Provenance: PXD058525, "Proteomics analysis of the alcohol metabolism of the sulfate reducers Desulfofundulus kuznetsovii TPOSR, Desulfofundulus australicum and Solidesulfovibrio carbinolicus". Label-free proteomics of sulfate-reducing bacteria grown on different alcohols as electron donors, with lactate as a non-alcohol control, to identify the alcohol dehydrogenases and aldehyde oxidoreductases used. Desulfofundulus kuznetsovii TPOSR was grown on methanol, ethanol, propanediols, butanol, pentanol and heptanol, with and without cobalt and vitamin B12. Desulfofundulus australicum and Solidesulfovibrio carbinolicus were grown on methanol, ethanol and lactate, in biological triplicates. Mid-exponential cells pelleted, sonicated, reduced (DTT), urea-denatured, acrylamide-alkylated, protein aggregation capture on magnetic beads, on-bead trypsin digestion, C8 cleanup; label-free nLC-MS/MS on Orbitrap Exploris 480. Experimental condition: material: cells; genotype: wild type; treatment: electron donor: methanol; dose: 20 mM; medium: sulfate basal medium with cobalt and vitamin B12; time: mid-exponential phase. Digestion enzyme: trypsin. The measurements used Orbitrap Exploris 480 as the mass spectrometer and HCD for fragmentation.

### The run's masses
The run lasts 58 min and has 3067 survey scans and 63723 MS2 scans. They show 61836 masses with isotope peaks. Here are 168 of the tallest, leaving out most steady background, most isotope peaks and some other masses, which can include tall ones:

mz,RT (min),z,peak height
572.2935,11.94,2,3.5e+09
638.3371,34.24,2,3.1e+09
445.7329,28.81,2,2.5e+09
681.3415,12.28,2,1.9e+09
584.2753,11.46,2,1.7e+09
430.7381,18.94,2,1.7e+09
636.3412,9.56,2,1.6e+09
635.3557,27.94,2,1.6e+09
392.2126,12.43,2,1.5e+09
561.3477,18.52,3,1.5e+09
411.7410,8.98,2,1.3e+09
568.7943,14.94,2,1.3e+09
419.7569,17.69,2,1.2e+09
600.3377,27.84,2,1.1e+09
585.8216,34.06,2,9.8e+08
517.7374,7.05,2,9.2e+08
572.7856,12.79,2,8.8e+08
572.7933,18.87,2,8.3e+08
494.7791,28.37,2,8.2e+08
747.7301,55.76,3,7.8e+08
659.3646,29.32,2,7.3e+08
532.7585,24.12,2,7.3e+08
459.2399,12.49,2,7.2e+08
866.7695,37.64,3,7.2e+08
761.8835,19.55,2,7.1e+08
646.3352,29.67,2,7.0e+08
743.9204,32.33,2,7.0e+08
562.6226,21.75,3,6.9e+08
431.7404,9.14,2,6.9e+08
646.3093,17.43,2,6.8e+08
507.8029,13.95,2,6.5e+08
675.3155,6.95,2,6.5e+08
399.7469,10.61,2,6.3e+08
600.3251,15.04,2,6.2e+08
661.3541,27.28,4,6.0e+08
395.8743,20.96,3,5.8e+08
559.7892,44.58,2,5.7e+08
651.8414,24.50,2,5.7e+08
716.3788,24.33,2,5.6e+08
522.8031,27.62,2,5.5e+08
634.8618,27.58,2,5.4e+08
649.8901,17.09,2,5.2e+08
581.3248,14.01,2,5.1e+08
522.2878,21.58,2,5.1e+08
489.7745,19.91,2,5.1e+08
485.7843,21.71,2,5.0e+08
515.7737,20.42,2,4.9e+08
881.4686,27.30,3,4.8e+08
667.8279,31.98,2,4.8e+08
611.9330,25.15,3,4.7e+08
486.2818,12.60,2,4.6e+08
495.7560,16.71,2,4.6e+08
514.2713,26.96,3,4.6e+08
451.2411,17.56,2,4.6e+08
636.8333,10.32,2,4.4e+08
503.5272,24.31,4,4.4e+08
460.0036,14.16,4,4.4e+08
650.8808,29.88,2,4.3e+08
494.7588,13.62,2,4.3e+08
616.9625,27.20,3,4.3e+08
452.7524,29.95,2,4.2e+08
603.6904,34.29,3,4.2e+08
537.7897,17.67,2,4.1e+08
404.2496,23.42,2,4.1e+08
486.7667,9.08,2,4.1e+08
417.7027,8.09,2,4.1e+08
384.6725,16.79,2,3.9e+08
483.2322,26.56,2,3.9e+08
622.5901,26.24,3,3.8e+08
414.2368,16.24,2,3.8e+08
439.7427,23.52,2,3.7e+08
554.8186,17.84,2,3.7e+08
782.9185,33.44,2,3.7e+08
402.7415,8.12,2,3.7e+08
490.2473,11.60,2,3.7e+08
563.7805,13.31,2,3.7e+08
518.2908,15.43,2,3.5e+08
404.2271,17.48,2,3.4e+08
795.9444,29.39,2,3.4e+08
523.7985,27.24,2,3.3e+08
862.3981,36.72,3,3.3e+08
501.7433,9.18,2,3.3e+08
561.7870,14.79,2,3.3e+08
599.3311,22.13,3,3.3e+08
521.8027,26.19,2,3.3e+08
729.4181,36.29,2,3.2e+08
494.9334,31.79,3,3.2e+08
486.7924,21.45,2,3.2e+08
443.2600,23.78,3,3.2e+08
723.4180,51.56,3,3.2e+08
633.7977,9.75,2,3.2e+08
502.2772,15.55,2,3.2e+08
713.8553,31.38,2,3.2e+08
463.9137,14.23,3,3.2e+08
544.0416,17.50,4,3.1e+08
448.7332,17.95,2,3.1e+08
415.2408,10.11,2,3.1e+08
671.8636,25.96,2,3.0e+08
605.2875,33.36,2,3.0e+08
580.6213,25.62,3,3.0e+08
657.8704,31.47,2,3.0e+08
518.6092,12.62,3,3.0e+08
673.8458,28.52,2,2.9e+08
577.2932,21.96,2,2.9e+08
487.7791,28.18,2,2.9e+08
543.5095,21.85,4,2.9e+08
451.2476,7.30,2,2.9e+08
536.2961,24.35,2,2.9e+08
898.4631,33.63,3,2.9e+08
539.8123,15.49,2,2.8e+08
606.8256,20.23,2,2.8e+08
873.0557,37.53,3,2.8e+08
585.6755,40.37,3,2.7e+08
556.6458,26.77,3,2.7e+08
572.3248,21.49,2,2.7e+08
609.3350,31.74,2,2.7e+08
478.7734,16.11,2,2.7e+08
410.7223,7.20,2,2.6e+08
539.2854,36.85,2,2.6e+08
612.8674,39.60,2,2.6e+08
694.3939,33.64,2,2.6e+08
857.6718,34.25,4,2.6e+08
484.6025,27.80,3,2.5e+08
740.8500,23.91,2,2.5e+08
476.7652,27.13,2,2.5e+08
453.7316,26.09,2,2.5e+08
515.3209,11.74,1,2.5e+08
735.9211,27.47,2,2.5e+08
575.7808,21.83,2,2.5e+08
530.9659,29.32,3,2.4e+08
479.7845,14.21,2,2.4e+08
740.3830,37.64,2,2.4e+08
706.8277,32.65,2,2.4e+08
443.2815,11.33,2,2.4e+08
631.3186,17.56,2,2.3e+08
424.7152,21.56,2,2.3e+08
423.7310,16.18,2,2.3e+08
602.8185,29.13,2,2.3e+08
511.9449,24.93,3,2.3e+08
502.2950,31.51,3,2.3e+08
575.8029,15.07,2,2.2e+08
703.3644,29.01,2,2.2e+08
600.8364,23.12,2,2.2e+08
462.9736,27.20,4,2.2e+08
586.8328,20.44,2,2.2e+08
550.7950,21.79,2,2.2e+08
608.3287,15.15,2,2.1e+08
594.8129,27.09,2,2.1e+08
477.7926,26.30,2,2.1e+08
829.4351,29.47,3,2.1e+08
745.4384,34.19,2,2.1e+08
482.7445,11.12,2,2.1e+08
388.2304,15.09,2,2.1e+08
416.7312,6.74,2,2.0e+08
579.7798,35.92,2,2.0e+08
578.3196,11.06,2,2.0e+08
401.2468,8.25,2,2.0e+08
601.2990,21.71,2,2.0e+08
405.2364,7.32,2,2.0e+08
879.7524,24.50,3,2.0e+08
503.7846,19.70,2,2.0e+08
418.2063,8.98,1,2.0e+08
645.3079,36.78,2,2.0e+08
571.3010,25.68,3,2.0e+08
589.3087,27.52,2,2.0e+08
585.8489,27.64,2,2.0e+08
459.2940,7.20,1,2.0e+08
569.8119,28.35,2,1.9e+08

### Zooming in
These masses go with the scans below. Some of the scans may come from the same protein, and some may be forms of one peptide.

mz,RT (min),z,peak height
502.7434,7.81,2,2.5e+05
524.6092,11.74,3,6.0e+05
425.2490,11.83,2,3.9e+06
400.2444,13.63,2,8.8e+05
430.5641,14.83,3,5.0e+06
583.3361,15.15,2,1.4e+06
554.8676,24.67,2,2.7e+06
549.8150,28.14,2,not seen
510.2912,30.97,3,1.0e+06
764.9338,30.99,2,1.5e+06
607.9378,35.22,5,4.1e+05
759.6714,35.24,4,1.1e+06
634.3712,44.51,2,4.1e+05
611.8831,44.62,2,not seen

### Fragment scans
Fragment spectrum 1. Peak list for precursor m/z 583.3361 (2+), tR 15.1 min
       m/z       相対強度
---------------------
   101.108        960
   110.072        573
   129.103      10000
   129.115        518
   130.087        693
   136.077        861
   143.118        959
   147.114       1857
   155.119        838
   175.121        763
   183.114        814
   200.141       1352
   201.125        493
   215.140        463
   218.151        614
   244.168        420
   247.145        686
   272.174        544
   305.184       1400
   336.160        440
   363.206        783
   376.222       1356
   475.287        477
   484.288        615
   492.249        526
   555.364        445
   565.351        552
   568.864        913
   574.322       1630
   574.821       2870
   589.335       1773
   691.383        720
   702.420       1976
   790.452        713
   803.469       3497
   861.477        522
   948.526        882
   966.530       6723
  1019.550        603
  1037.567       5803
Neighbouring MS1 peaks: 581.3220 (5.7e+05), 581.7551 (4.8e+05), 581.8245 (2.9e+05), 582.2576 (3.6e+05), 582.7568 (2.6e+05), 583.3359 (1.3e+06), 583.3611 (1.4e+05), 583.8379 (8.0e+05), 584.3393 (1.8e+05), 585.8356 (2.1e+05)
Peptide candidates: {"KAYTINVASAK": 0.99}
From: Flavoredoxin (C3Y92_15270, A0A4P6HP93, Solidesulfovibrio carbinolicus)
Identified fragments: [(147.114, "y1 +K"), (218.151, "y2 +A"), (305.184, "y3 +S"), (376.222, "y4 +A"), (475.287, "y5 +V"), (589.335, "y6 +N"), (702.420, "y7 +I"), (803.469, "y8 +T"), (966.530, "y9 +Y"), (1037.567, "y10 +A"), (200.141, "b2 +KA"), (363.206, "b3 +Y"), (691.383, "b6 +TIN"), (790.452, "b7 +V"), (861.477, "b8 +A"), (948.526, "b9 +S"), (1019.550, "b10 +A"), (129.103, "y1-H2O"), (130.087, "y1-NH3"), (201.125, "y2-NH3"), (183.114, "b2-NH3"), (101.108, "a1"), (574.821, "p-NH3(2+)"), (215.140, "int(TI)"), (336.160, "int(AYT)"), (492.249, "int(YTIN)"), (136.077, "imm(Y)")]

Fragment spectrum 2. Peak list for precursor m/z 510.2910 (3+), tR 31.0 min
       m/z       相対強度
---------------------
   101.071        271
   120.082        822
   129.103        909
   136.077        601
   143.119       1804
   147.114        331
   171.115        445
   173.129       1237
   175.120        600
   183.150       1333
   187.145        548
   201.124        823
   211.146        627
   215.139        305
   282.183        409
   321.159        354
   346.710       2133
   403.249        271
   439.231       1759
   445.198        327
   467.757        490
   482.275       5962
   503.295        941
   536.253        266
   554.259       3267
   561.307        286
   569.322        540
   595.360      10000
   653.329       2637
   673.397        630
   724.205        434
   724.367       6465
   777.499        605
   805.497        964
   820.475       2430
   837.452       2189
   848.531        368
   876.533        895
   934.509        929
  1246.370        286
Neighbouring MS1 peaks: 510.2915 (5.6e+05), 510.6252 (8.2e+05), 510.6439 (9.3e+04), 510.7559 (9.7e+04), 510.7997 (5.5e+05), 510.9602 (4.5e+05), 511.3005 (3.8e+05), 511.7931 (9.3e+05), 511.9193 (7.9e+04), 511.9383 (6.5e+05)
Peptide candidates: {"RLPDLPIAVDTYR": 0.99}
From: Dihydropteroate synthase (folP, A0A4P6HL65, Solidesulfovibrio carbinolicus)
Identified fragments: [(175.120, "y1 +R"), (439.231, "y3 +TY"), (554.259, "y4 +D"), (653.329, "y5 +V"), (724.367, "y6 +A"), (837.452, "y7 +I"), (934.509, "y8 +P"), (467.757, "y8(2+)"), (482.275, "b4"), (595.360, "b5 +L"), (346.710, "b6(2+) +P"), (805.497, "b7 +I"), (403.249, "b7(2+)"), (876.533, "b8 +A"), (321.159, "y2-NH3"), (536.253, "y4-H2O"), (777.499, "a7"), (143.119, "int(AV-CO)"), (171.115, "int(AV)"), (183.150, "int(LP-CO)"), (211.146, "int(LP)"), (282.183, "int(PIA)"), (136.077, "imm(Y)")]

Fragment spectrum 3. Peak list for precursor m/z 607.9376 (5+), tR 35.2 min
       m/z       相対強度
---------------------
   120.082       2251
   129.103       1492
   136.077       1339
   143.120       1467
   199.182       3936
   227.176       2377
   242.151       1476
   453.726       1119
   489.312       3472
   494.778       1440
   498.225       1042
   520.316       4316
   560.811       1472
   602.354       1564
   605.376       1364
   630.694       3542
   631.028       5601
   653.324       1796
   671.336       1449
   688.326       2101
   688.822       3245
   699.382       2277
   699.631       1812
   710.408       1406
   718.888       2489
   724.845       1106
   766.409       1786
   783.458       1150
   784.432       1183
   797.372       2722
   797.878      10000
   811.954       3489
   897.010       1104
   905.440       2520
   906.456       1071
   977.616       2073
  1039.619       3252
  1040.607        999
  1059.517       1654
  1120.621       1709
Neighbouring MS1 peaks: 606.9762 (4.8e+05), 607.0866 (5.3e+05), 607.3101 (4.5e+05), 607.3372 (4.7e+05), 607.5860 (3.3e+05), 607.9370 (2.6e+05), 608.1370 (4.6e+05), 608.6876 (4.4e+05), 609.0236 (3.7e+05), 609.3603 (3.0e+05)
Peptide candidates: {"AGLPEDHVVLDPGIGFGKLPEHNLEILR": 0.60}
From: Dihydropteroate synthase (folP, A0A4P6HL65, Solidesulfovibrio carbinolicus), if the peptide is right
Identified fragments: [(1120.621, "y9"), (560.811, "y9(2+)"), (811.954, "y14(2+)"), (897.010, "y16(2+) +GI"), (630.694, "y17(3+) +P"), (242.151, "b3 +AGL"), (120.082, "imm(F)"), (631.028, "y17(3+)+i")]

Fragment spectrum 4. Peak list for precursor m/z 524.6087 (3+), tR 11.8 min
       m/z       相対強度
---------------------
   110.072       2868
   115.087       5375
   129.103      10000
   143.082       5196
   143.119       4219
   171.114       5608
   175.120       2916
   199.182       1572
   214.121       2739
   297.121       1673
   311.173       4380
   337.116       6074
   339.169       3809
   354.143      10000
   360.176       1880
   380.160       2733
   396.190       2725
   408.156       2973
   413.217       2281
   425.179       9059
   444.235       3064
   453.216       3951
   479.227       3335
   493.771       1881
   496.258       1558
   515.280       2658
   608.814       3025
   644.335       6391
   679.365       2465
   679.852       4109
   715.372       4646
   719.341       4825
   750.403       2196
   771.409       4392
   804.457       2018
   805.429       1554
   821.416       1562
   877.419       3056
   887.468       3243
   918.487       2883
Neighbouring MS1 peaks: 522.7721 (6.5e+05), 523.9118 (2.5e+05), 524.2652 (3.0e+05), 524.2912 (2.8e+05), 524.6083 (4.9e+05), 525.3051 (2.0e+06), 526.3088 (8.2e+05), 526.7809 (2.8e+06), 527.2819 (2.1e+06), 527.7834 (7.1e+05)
Peptide candidates: none found

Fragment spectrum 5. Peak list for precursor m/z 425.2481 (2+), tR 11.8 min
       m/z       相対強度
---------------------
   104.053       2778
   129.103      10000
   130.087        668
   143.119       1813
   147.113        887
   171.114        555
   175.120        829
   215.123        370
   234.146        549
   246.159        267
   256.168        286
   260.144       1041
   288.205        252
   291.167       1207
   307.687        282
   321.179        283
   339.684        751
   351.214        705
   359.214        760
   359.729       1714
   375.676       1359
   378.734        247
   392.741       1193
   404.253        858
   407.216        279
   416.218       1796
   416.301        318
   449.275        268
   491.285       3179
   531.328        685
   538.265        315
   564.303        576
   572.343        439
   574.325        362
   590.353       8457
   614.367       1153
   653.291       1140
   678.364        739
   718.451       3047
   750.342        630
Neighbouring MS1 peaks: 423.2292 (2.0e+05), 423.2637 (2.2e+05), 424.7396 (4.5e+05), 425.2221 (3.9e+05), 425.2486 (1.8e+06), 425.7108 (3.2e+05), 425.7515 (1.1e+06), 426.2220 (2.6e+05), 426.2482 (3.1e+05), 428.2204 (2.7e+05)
Peptide candidates: {"MKVSIGSK": 0.99}
From: Flavoredoxin (C3Y92_15270, A0A4P6HP93, Solidesulfovibrio carbinolicus)
Identified fragments: [(147.113, "y1 +K"), (234.146, "y2 +S"), (291.167, "y3 +G"), (404.253, "y4 +I"), (491.285, "y5 +S"), (590.353, "y6 +V"), (718.451, "y7 +K"), (359.729, "y7(2+)"), (260.144, "b2 +MK"), (359.214, "b3 +V"), (129.103, "y1-H2O"), (130.087, "y1-NH3"), (572.343, "y6-H2O"), (351.214, "y7-NH3(2+)"), (143.119, "int(IG-CO)"), (171.114, "int(IG)"), (104.053, "imm(M)")]

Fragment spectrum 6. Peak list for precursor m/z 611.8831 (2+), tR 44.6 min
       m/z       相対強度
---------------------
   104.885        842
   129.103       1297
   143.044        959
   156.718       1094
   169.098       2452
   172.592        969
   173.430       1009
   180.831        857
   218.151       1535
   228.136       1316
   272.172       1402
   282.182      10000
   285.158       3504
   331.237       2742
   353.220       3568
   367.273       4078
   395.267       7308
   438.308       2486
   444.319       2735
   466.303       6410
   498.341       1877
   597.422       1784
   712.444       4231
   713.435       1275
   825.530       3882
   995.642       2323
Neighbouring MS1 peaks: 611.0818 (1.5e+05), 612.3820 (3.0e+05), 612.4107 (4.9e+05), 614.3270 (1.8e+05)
Peptide candidates: {"LNGLLDVLIPR": 0.99}
From: Gamma-glutamyl phosphate reductase (proA, A0A1M6FHS5, Desulfofundulus thermosubterraneus)
Identified fragments: [(272.172, "y2 +PR"), (498.341, "y4 +LI"), (597.422, "y5 +V"), (712.444, "y6 +D"), (825.530, "y7 +L"), (995.642, "y9 +GL"), (228.136, "b2 +LN"), (285.158, "b3 +G")]

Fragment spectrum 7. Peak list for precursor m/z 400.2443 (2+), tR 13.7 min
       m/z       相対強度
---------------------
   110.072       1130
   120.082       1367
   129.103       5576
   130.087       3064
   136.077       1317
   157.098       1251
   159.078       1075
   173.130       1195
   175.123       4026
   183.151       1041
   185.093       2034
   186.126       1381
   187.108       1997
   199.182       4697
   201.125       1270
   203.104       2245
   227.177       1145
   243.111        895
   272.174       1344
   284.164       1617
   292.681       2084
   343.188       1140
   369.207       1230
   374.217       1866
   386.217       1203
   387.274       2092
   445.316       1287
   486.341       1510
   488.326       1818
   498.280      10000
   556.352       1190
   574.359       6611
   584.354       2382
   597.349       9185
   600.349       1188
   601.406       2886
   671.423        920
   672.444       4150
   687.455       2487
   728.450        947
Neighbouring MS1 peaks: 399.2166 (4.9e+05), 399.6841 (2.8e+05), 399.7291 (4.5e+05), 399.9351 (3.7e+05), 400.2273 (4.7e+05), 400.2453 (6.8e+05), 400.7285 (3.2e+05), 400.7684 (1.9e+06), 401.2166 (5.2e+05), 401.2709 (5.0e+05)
Peptide candidates: {"AGNAVVLR": 0.90}
From: Gamma-glutamyl phosphate reductase (proA, A0A1M6FHS5, Desulfofundulus thermosubterraneus)
Identified fragments: [(175.123, "y1 +R"), (387.274, "y3 +VL"), (486.341, "y4 +V"), (671.423, "y6 +NA"), (728.450, "y7 +G"), (243.111, "b3 +AGN")]

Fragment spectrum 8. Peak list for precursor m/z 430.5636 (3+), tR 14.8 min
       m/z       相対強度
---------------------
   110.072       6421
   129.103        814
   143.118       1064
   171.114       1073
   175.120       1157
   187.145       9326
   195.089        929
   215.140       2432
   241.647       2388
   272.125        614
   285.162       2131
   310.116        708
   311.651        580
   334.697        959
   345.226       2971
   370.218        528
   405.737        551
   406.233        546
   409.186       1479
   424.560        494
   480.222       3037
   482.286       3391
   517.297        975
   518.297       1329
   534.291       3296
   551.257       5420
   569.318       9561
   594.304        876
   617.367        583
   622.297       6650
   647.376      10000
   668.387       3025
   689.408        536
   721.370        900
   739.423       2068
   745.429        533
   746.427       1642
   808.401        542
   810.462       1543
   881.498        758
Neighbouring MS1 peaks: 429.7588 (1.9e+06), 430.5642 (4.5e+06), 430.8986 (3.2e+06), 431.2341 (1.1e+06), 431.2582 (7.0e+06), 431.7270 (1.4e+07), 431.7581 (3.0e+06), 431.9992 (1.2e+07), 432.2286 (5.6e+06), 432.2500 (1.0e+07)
Peptide candidates: {"HGDVAAAVSHGLR": 0.99}
From: Dihydropteroate synthase (folP, A0A4P6HL65, Solidesulfovibrio carbinolicus)
Identified fragments: [(175.120, "y1 +R"), (345.226, "y3 +GL"), (482.286, "y4 +H"), (241.647, "y4(2+)"), (569.318, "y5 +S"), (285.162, "y5(2+)"), (668.387, "y6 +V"), (334.697, "y6(2+)"), (739.423, "y7 +A"), (370.218, "y7(2+)"), (810.462, "y8 +A"), (405.737, "y8(2+)"), (881.498, "y9 +A"), (195.089, "b2 +HG"), (310.116, "b3 +D"), (409.186, "b4 +V"), (480.222, "b5 +A"), (551.257, "b6 +A"), (622.297, "b7 +A"), (311.651, "b7(2+)"), (721.370, "b8 +V"), (808.401, "b9 +S"), (594.304, "a7"), (424.560, "p-H2O(3+)"), (143.118, "int(VA-CO)"), (171.114, "int(VA)"), (272.125, "int(GDV)"), (110.072, "imm(H)")]

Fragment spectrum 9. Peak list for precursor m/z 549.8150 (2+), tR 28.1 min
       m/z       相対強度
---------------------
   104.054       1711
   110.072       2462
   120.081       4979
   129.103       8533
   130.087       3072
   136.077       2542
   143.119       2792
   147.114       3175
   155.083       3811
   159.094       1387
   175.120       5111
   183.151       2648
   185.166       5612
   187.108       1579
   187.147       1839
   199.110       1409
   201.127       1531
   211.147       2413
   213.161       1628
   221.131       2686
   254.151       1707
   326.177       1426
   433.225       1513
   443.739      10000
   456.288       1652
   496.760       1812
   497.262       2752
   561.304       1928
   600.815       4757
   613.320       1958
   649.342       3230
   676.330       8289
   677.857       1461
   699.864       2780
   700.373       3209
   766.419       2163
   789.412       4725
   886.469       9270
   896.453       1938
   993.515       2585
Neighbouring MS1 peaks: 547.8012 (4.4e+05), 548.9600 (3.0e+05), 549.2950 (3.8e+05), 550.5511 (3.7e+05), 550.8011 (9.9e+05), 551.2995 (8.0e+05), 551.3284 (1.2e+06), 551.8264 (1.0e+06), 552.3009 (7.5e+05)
Peptide candidates: {"VLPLDSALDR": 0.99}
From: GNAT family N-acetyltransferase (C3Y92_01270, A0A4P6HFK7, Solidesulfovibrio carbinolicus)
Identified fragments: [(175.120, "y1 +R"), (561.304, "y5"), (676.330, "y6 +D"), (789.412, "y7 +L"), (886.469, "y8 +P"), (443.739, "y8(2+)"), (213.161, "b2 +VL"), (185.166, "a2")]

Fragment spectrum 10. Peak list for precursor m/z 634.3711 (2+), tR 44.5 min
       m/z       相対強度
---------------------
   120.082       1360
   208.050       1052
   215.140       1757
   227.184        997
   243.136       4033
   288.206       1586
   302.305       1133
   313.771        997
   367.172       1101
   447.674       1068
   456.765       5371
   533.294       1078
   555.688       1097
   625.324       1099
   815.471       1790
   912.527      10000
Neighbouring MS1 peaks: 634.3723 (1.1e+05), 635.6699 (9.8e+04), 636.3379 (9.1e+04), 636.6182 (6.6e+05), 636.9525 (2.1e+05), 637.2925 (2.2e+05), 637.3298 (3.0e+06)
Peptide candidates: {"ELLPGLLEDLR": 0.90}
From: Gamma-glutamyl phosphate reductase (proA, A0A1M6FHS5, Desulfofundulus thermosubterraneus)
Identified fragments: [(288.206, "y2 +LR"), (815.471, "y7"), (912.527, "y8 +P"), (456.765, "y8(2+)"), (243.136, "b2 +EL"), (215.140, "a2"), (625.324, "int(PGLLED)")]

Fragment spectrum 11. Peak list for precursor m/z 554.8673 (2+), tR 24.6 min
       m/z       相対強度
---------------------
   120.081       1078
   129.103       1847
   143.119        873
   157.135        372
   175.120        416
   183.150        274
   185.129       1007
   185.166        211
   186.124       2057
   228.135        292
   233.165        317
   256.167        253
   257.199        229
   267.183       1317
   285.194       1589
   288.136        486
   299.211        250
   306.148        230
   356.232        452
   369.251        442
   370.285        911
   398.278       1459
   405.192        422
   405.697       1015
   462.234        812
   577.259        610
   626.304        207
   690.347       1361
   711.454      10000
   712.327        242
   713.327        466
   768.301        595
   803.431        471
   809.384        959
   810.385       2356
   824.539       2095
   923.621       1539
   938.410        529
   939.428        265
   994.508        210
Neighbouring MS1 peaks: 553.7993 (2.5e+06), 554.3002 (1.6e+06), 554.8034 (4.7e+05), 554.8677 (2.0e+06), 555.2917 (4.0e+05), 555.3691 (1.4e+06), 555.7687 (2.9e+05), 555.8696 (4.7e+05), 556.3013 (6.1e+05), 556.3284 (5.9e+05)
Peptide candidates: {"GKVIPVINLR": 0.90}
From: Chemotaxis protein CheW (C3Y92_17170, A0A4P6I4G8, Solidesulfovibrio carbinolicus)
Identified fragments: [(175.120, "y1 +R"), (711.454, "y6"), (356.232, "y6(2+)"), (824.539, "y7 +I"), (186.124, "b2 +GK"), (285.194, "b3 +V"), (398.278, "b4 +I"), (267.183, "b3-H2O"), (257.199, "a3"), (370.285, "a4"), (228.135, "int(IN)")]

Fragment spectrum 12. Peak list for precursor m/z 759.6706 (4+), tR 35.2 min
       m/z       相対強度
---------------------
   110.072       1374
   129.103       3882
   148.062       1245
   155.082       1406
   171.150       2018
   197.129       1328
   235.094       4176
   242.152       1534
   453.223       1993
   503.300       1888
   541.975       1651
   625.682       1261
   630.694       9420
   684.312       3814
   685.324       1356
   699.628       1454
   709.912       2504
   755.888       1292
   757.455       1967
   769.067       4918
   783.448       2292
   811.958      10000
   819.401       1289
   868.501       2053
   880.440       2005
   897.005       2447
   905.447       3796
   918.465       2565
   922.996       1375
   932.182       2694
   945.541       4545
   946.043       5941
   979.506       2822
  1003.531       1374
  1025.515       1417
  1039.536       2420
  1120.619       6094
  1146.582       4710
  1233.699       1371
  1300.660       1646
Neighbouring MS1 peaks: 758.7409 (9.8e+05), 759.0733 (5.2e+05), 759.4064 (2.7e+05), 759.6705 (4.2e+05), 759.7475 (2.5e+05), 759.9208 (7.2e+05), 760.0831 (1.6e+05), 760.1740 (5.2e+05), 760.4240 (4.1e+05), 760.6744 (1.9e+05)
Peptide candidates: {"AGLPEDHVVLDPGIGFGKLPEHNLEILR": 0.90}
From: Dihydropteroate synthase (folP, A0A4P6HL65, Solidesulfovibrio carbinolicus)
Identified fragments: [(757.455, "y6"), (1120.619, "y9 +PEH"), (1233.699, "y10 +L"), (709.912, "y12(2+) +GK"), (783.448, "y13(2+) +F"), (811.958, "y14(2+) +G"), (868.501, "y15(2+) +I"), (897.005, "y16(2+) +G"), (945.541, "y17(2+) +P"), (630.694, "y17(3+)"), (932.182, "y25(3+)"), (242.152, "b3 +AGL"), (819.401, "b8"), (918.465, "b9 +V"), (1146.582, "b11 +LD"), (1300.660, "b13 +PG"), (155.082, "int(PG)"), (110.072, "imm(H)"), (946.043, "y17(2+)+i")]

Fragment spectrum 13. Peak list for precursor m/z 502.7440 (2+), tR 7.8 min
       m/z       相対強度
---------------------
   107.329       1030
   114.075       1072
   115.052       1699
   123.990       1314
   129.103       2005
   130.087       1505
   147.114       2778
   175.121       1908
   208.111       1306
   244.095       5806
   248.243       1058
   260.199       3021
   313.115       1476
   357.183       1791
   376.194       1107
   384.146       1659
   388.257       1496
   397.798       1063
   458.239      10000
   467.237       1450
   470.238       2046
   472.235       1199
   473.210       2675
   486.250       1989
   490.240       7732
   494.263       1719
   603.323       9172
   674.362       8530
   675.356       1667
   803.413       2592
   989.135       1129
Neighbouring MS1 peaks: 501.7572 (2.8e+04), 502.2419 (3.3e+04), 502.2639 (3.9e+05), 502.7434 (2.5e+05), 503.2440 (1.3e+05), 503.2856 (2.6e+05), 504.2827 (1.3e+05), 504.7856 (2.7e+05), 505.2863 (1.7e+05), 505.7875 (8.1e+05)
Peptide candidates: {"GGSEAINSNR": 0.99}
From: Gamma-glutamyl phosphate reductase (proA, A0A1M6FHS5, Desulfofundulus thermosubterraneus)
Identified fragments: [(175.121, "y1 +R"), (376.194, "y3 +SN"), (490.240, "y4 +N"), (603.323, "y5 +I"), (674.362, "y6 +A"), (803.413, "y7 +E"), (115.052, "b2 +GG"), (472.235, "y4-H2O"), (473.210, "y4-NH3"), (313.115, "b4-H2O"), (384.146, "b5-H2O")]

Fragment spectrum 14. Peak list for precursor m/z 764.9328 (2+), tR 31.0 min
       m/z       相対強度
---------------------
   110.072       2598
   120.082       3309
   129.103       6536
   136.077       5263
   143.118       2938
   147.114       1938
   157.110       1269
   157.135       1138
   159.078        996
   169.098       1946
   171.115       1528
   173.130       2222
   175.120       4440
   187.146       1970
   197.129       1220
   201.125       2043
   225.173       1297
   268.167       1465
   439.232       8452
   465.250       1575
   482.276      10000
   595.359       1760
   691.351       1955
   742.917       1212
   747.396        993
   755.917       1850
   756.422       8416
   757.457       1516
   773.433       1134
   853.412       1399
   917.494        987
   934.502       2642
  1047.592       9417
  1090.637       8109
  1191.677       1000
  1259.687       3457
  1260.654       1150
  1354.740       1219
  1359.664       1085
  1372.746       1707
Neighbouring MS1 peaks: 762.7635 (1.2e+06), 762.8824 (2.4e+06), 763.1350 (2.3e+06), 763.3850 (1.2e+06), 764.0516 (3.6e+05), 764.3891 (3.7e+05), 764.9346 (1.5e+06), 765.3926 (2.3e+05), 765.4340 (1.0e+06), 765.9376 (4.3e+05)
The same neutral mass as scan 2, at another charge and at about the same time. Shared peaks include scan 2's b4, b5, y1, y3 and y8.
Peptide candidates: {"RLPDLPIAVDTYR": 0.99}
From: Dihydropteroate synthase (folP, A0A4P6HL65, Solidesulfovibrio carbinolicus)
Identified fragments: [(175.120, "y1 +R"), (439.232, "y3 +TY"), (934.502, "y8"), (1047.592, "y9 +L"), (1259.687, "y11 +PD"), (1372.746, "y12 +L"), (482.276, "b4"), (595.359, "b5 +L"), (1090.637, "b10"), (1191.677, "b11 +T"), (1354.740, "b12 +Y"), (157.110, "y1-H2O"), (465.250, "b4-NH3"), (755.917, "p-H2O(2+)"), (756.422, "p-NH3(2+)"), (143.118, "int(AV-CO)"), (171.115, "int(AV)"), (136.077, "imm(Y)")]

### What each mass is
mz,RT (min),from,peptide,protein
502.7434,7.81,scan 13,GGSEAINSNR,proA
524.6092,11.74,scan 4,no label,-
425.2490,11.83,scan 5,MKVSIGSK,Flavoredoxin (A0A4P6HP93)
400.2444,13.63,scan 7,AGNAVVLR,proA
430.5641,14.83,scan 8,HGDVAAAVSHGLR,folP
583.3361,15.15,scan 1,KAYTINVASAK,Flavoredoxin (A0A4P6HP93)
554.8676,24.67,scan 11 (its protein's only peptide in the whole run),GKVIPVINLR,Chemotaxis protein CheW (A0A4P6I4G8) (rests on one peptide)
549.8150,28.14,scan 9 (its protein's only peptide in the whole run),VLPLDSALDR,GNAT family N-acetyltransferase (A0A4P6HFK7) (rests on one peptide)
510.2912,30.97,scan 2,RLPDLPIAVDTYR,folP
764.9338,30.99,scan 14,RLPDLPIAVDTYR,folP
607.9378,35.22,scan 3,AGLPEDHVVLDPGIGFGKLPEHNLEILR (uncertain),"folP, if the peptide is right"
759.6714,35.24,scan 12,AGLPEDHVVLDPGIGFGKLPEHNLEILR,folP
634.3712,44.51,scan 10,ELLPGLLEDLR,proA
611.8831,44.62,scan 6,LNGLLDVLIPR,proA

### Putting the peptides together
- Scans 1 and 5: 2 peptides of Flavoredoxin (C3Y92_15270, A0A4P6HP93, Solidesulfovibrio carbinolicus). These scans cover residues 1-8 and 64-74 of its 188 residues.
- Scans 2, 8, 12 and 14: 3 peptides of Dihydropteroate synthase (folP, A0A4P6HL65, Solidesulfovibrio carbinolicus). These scans cover residues 58-70, 112-124 and 201-228 of its 300 residues. Scan 3 may belong here too.
- Scans 6, 7, 10 and 13: 4 peptides of Gamma-glutamyl phosphate reductase (proA, A0A1M6FHS5, Desulfofundulus thermosubterraneus). These scans cover residues 143-160, 197-207 and 275-285 of its 420 residues.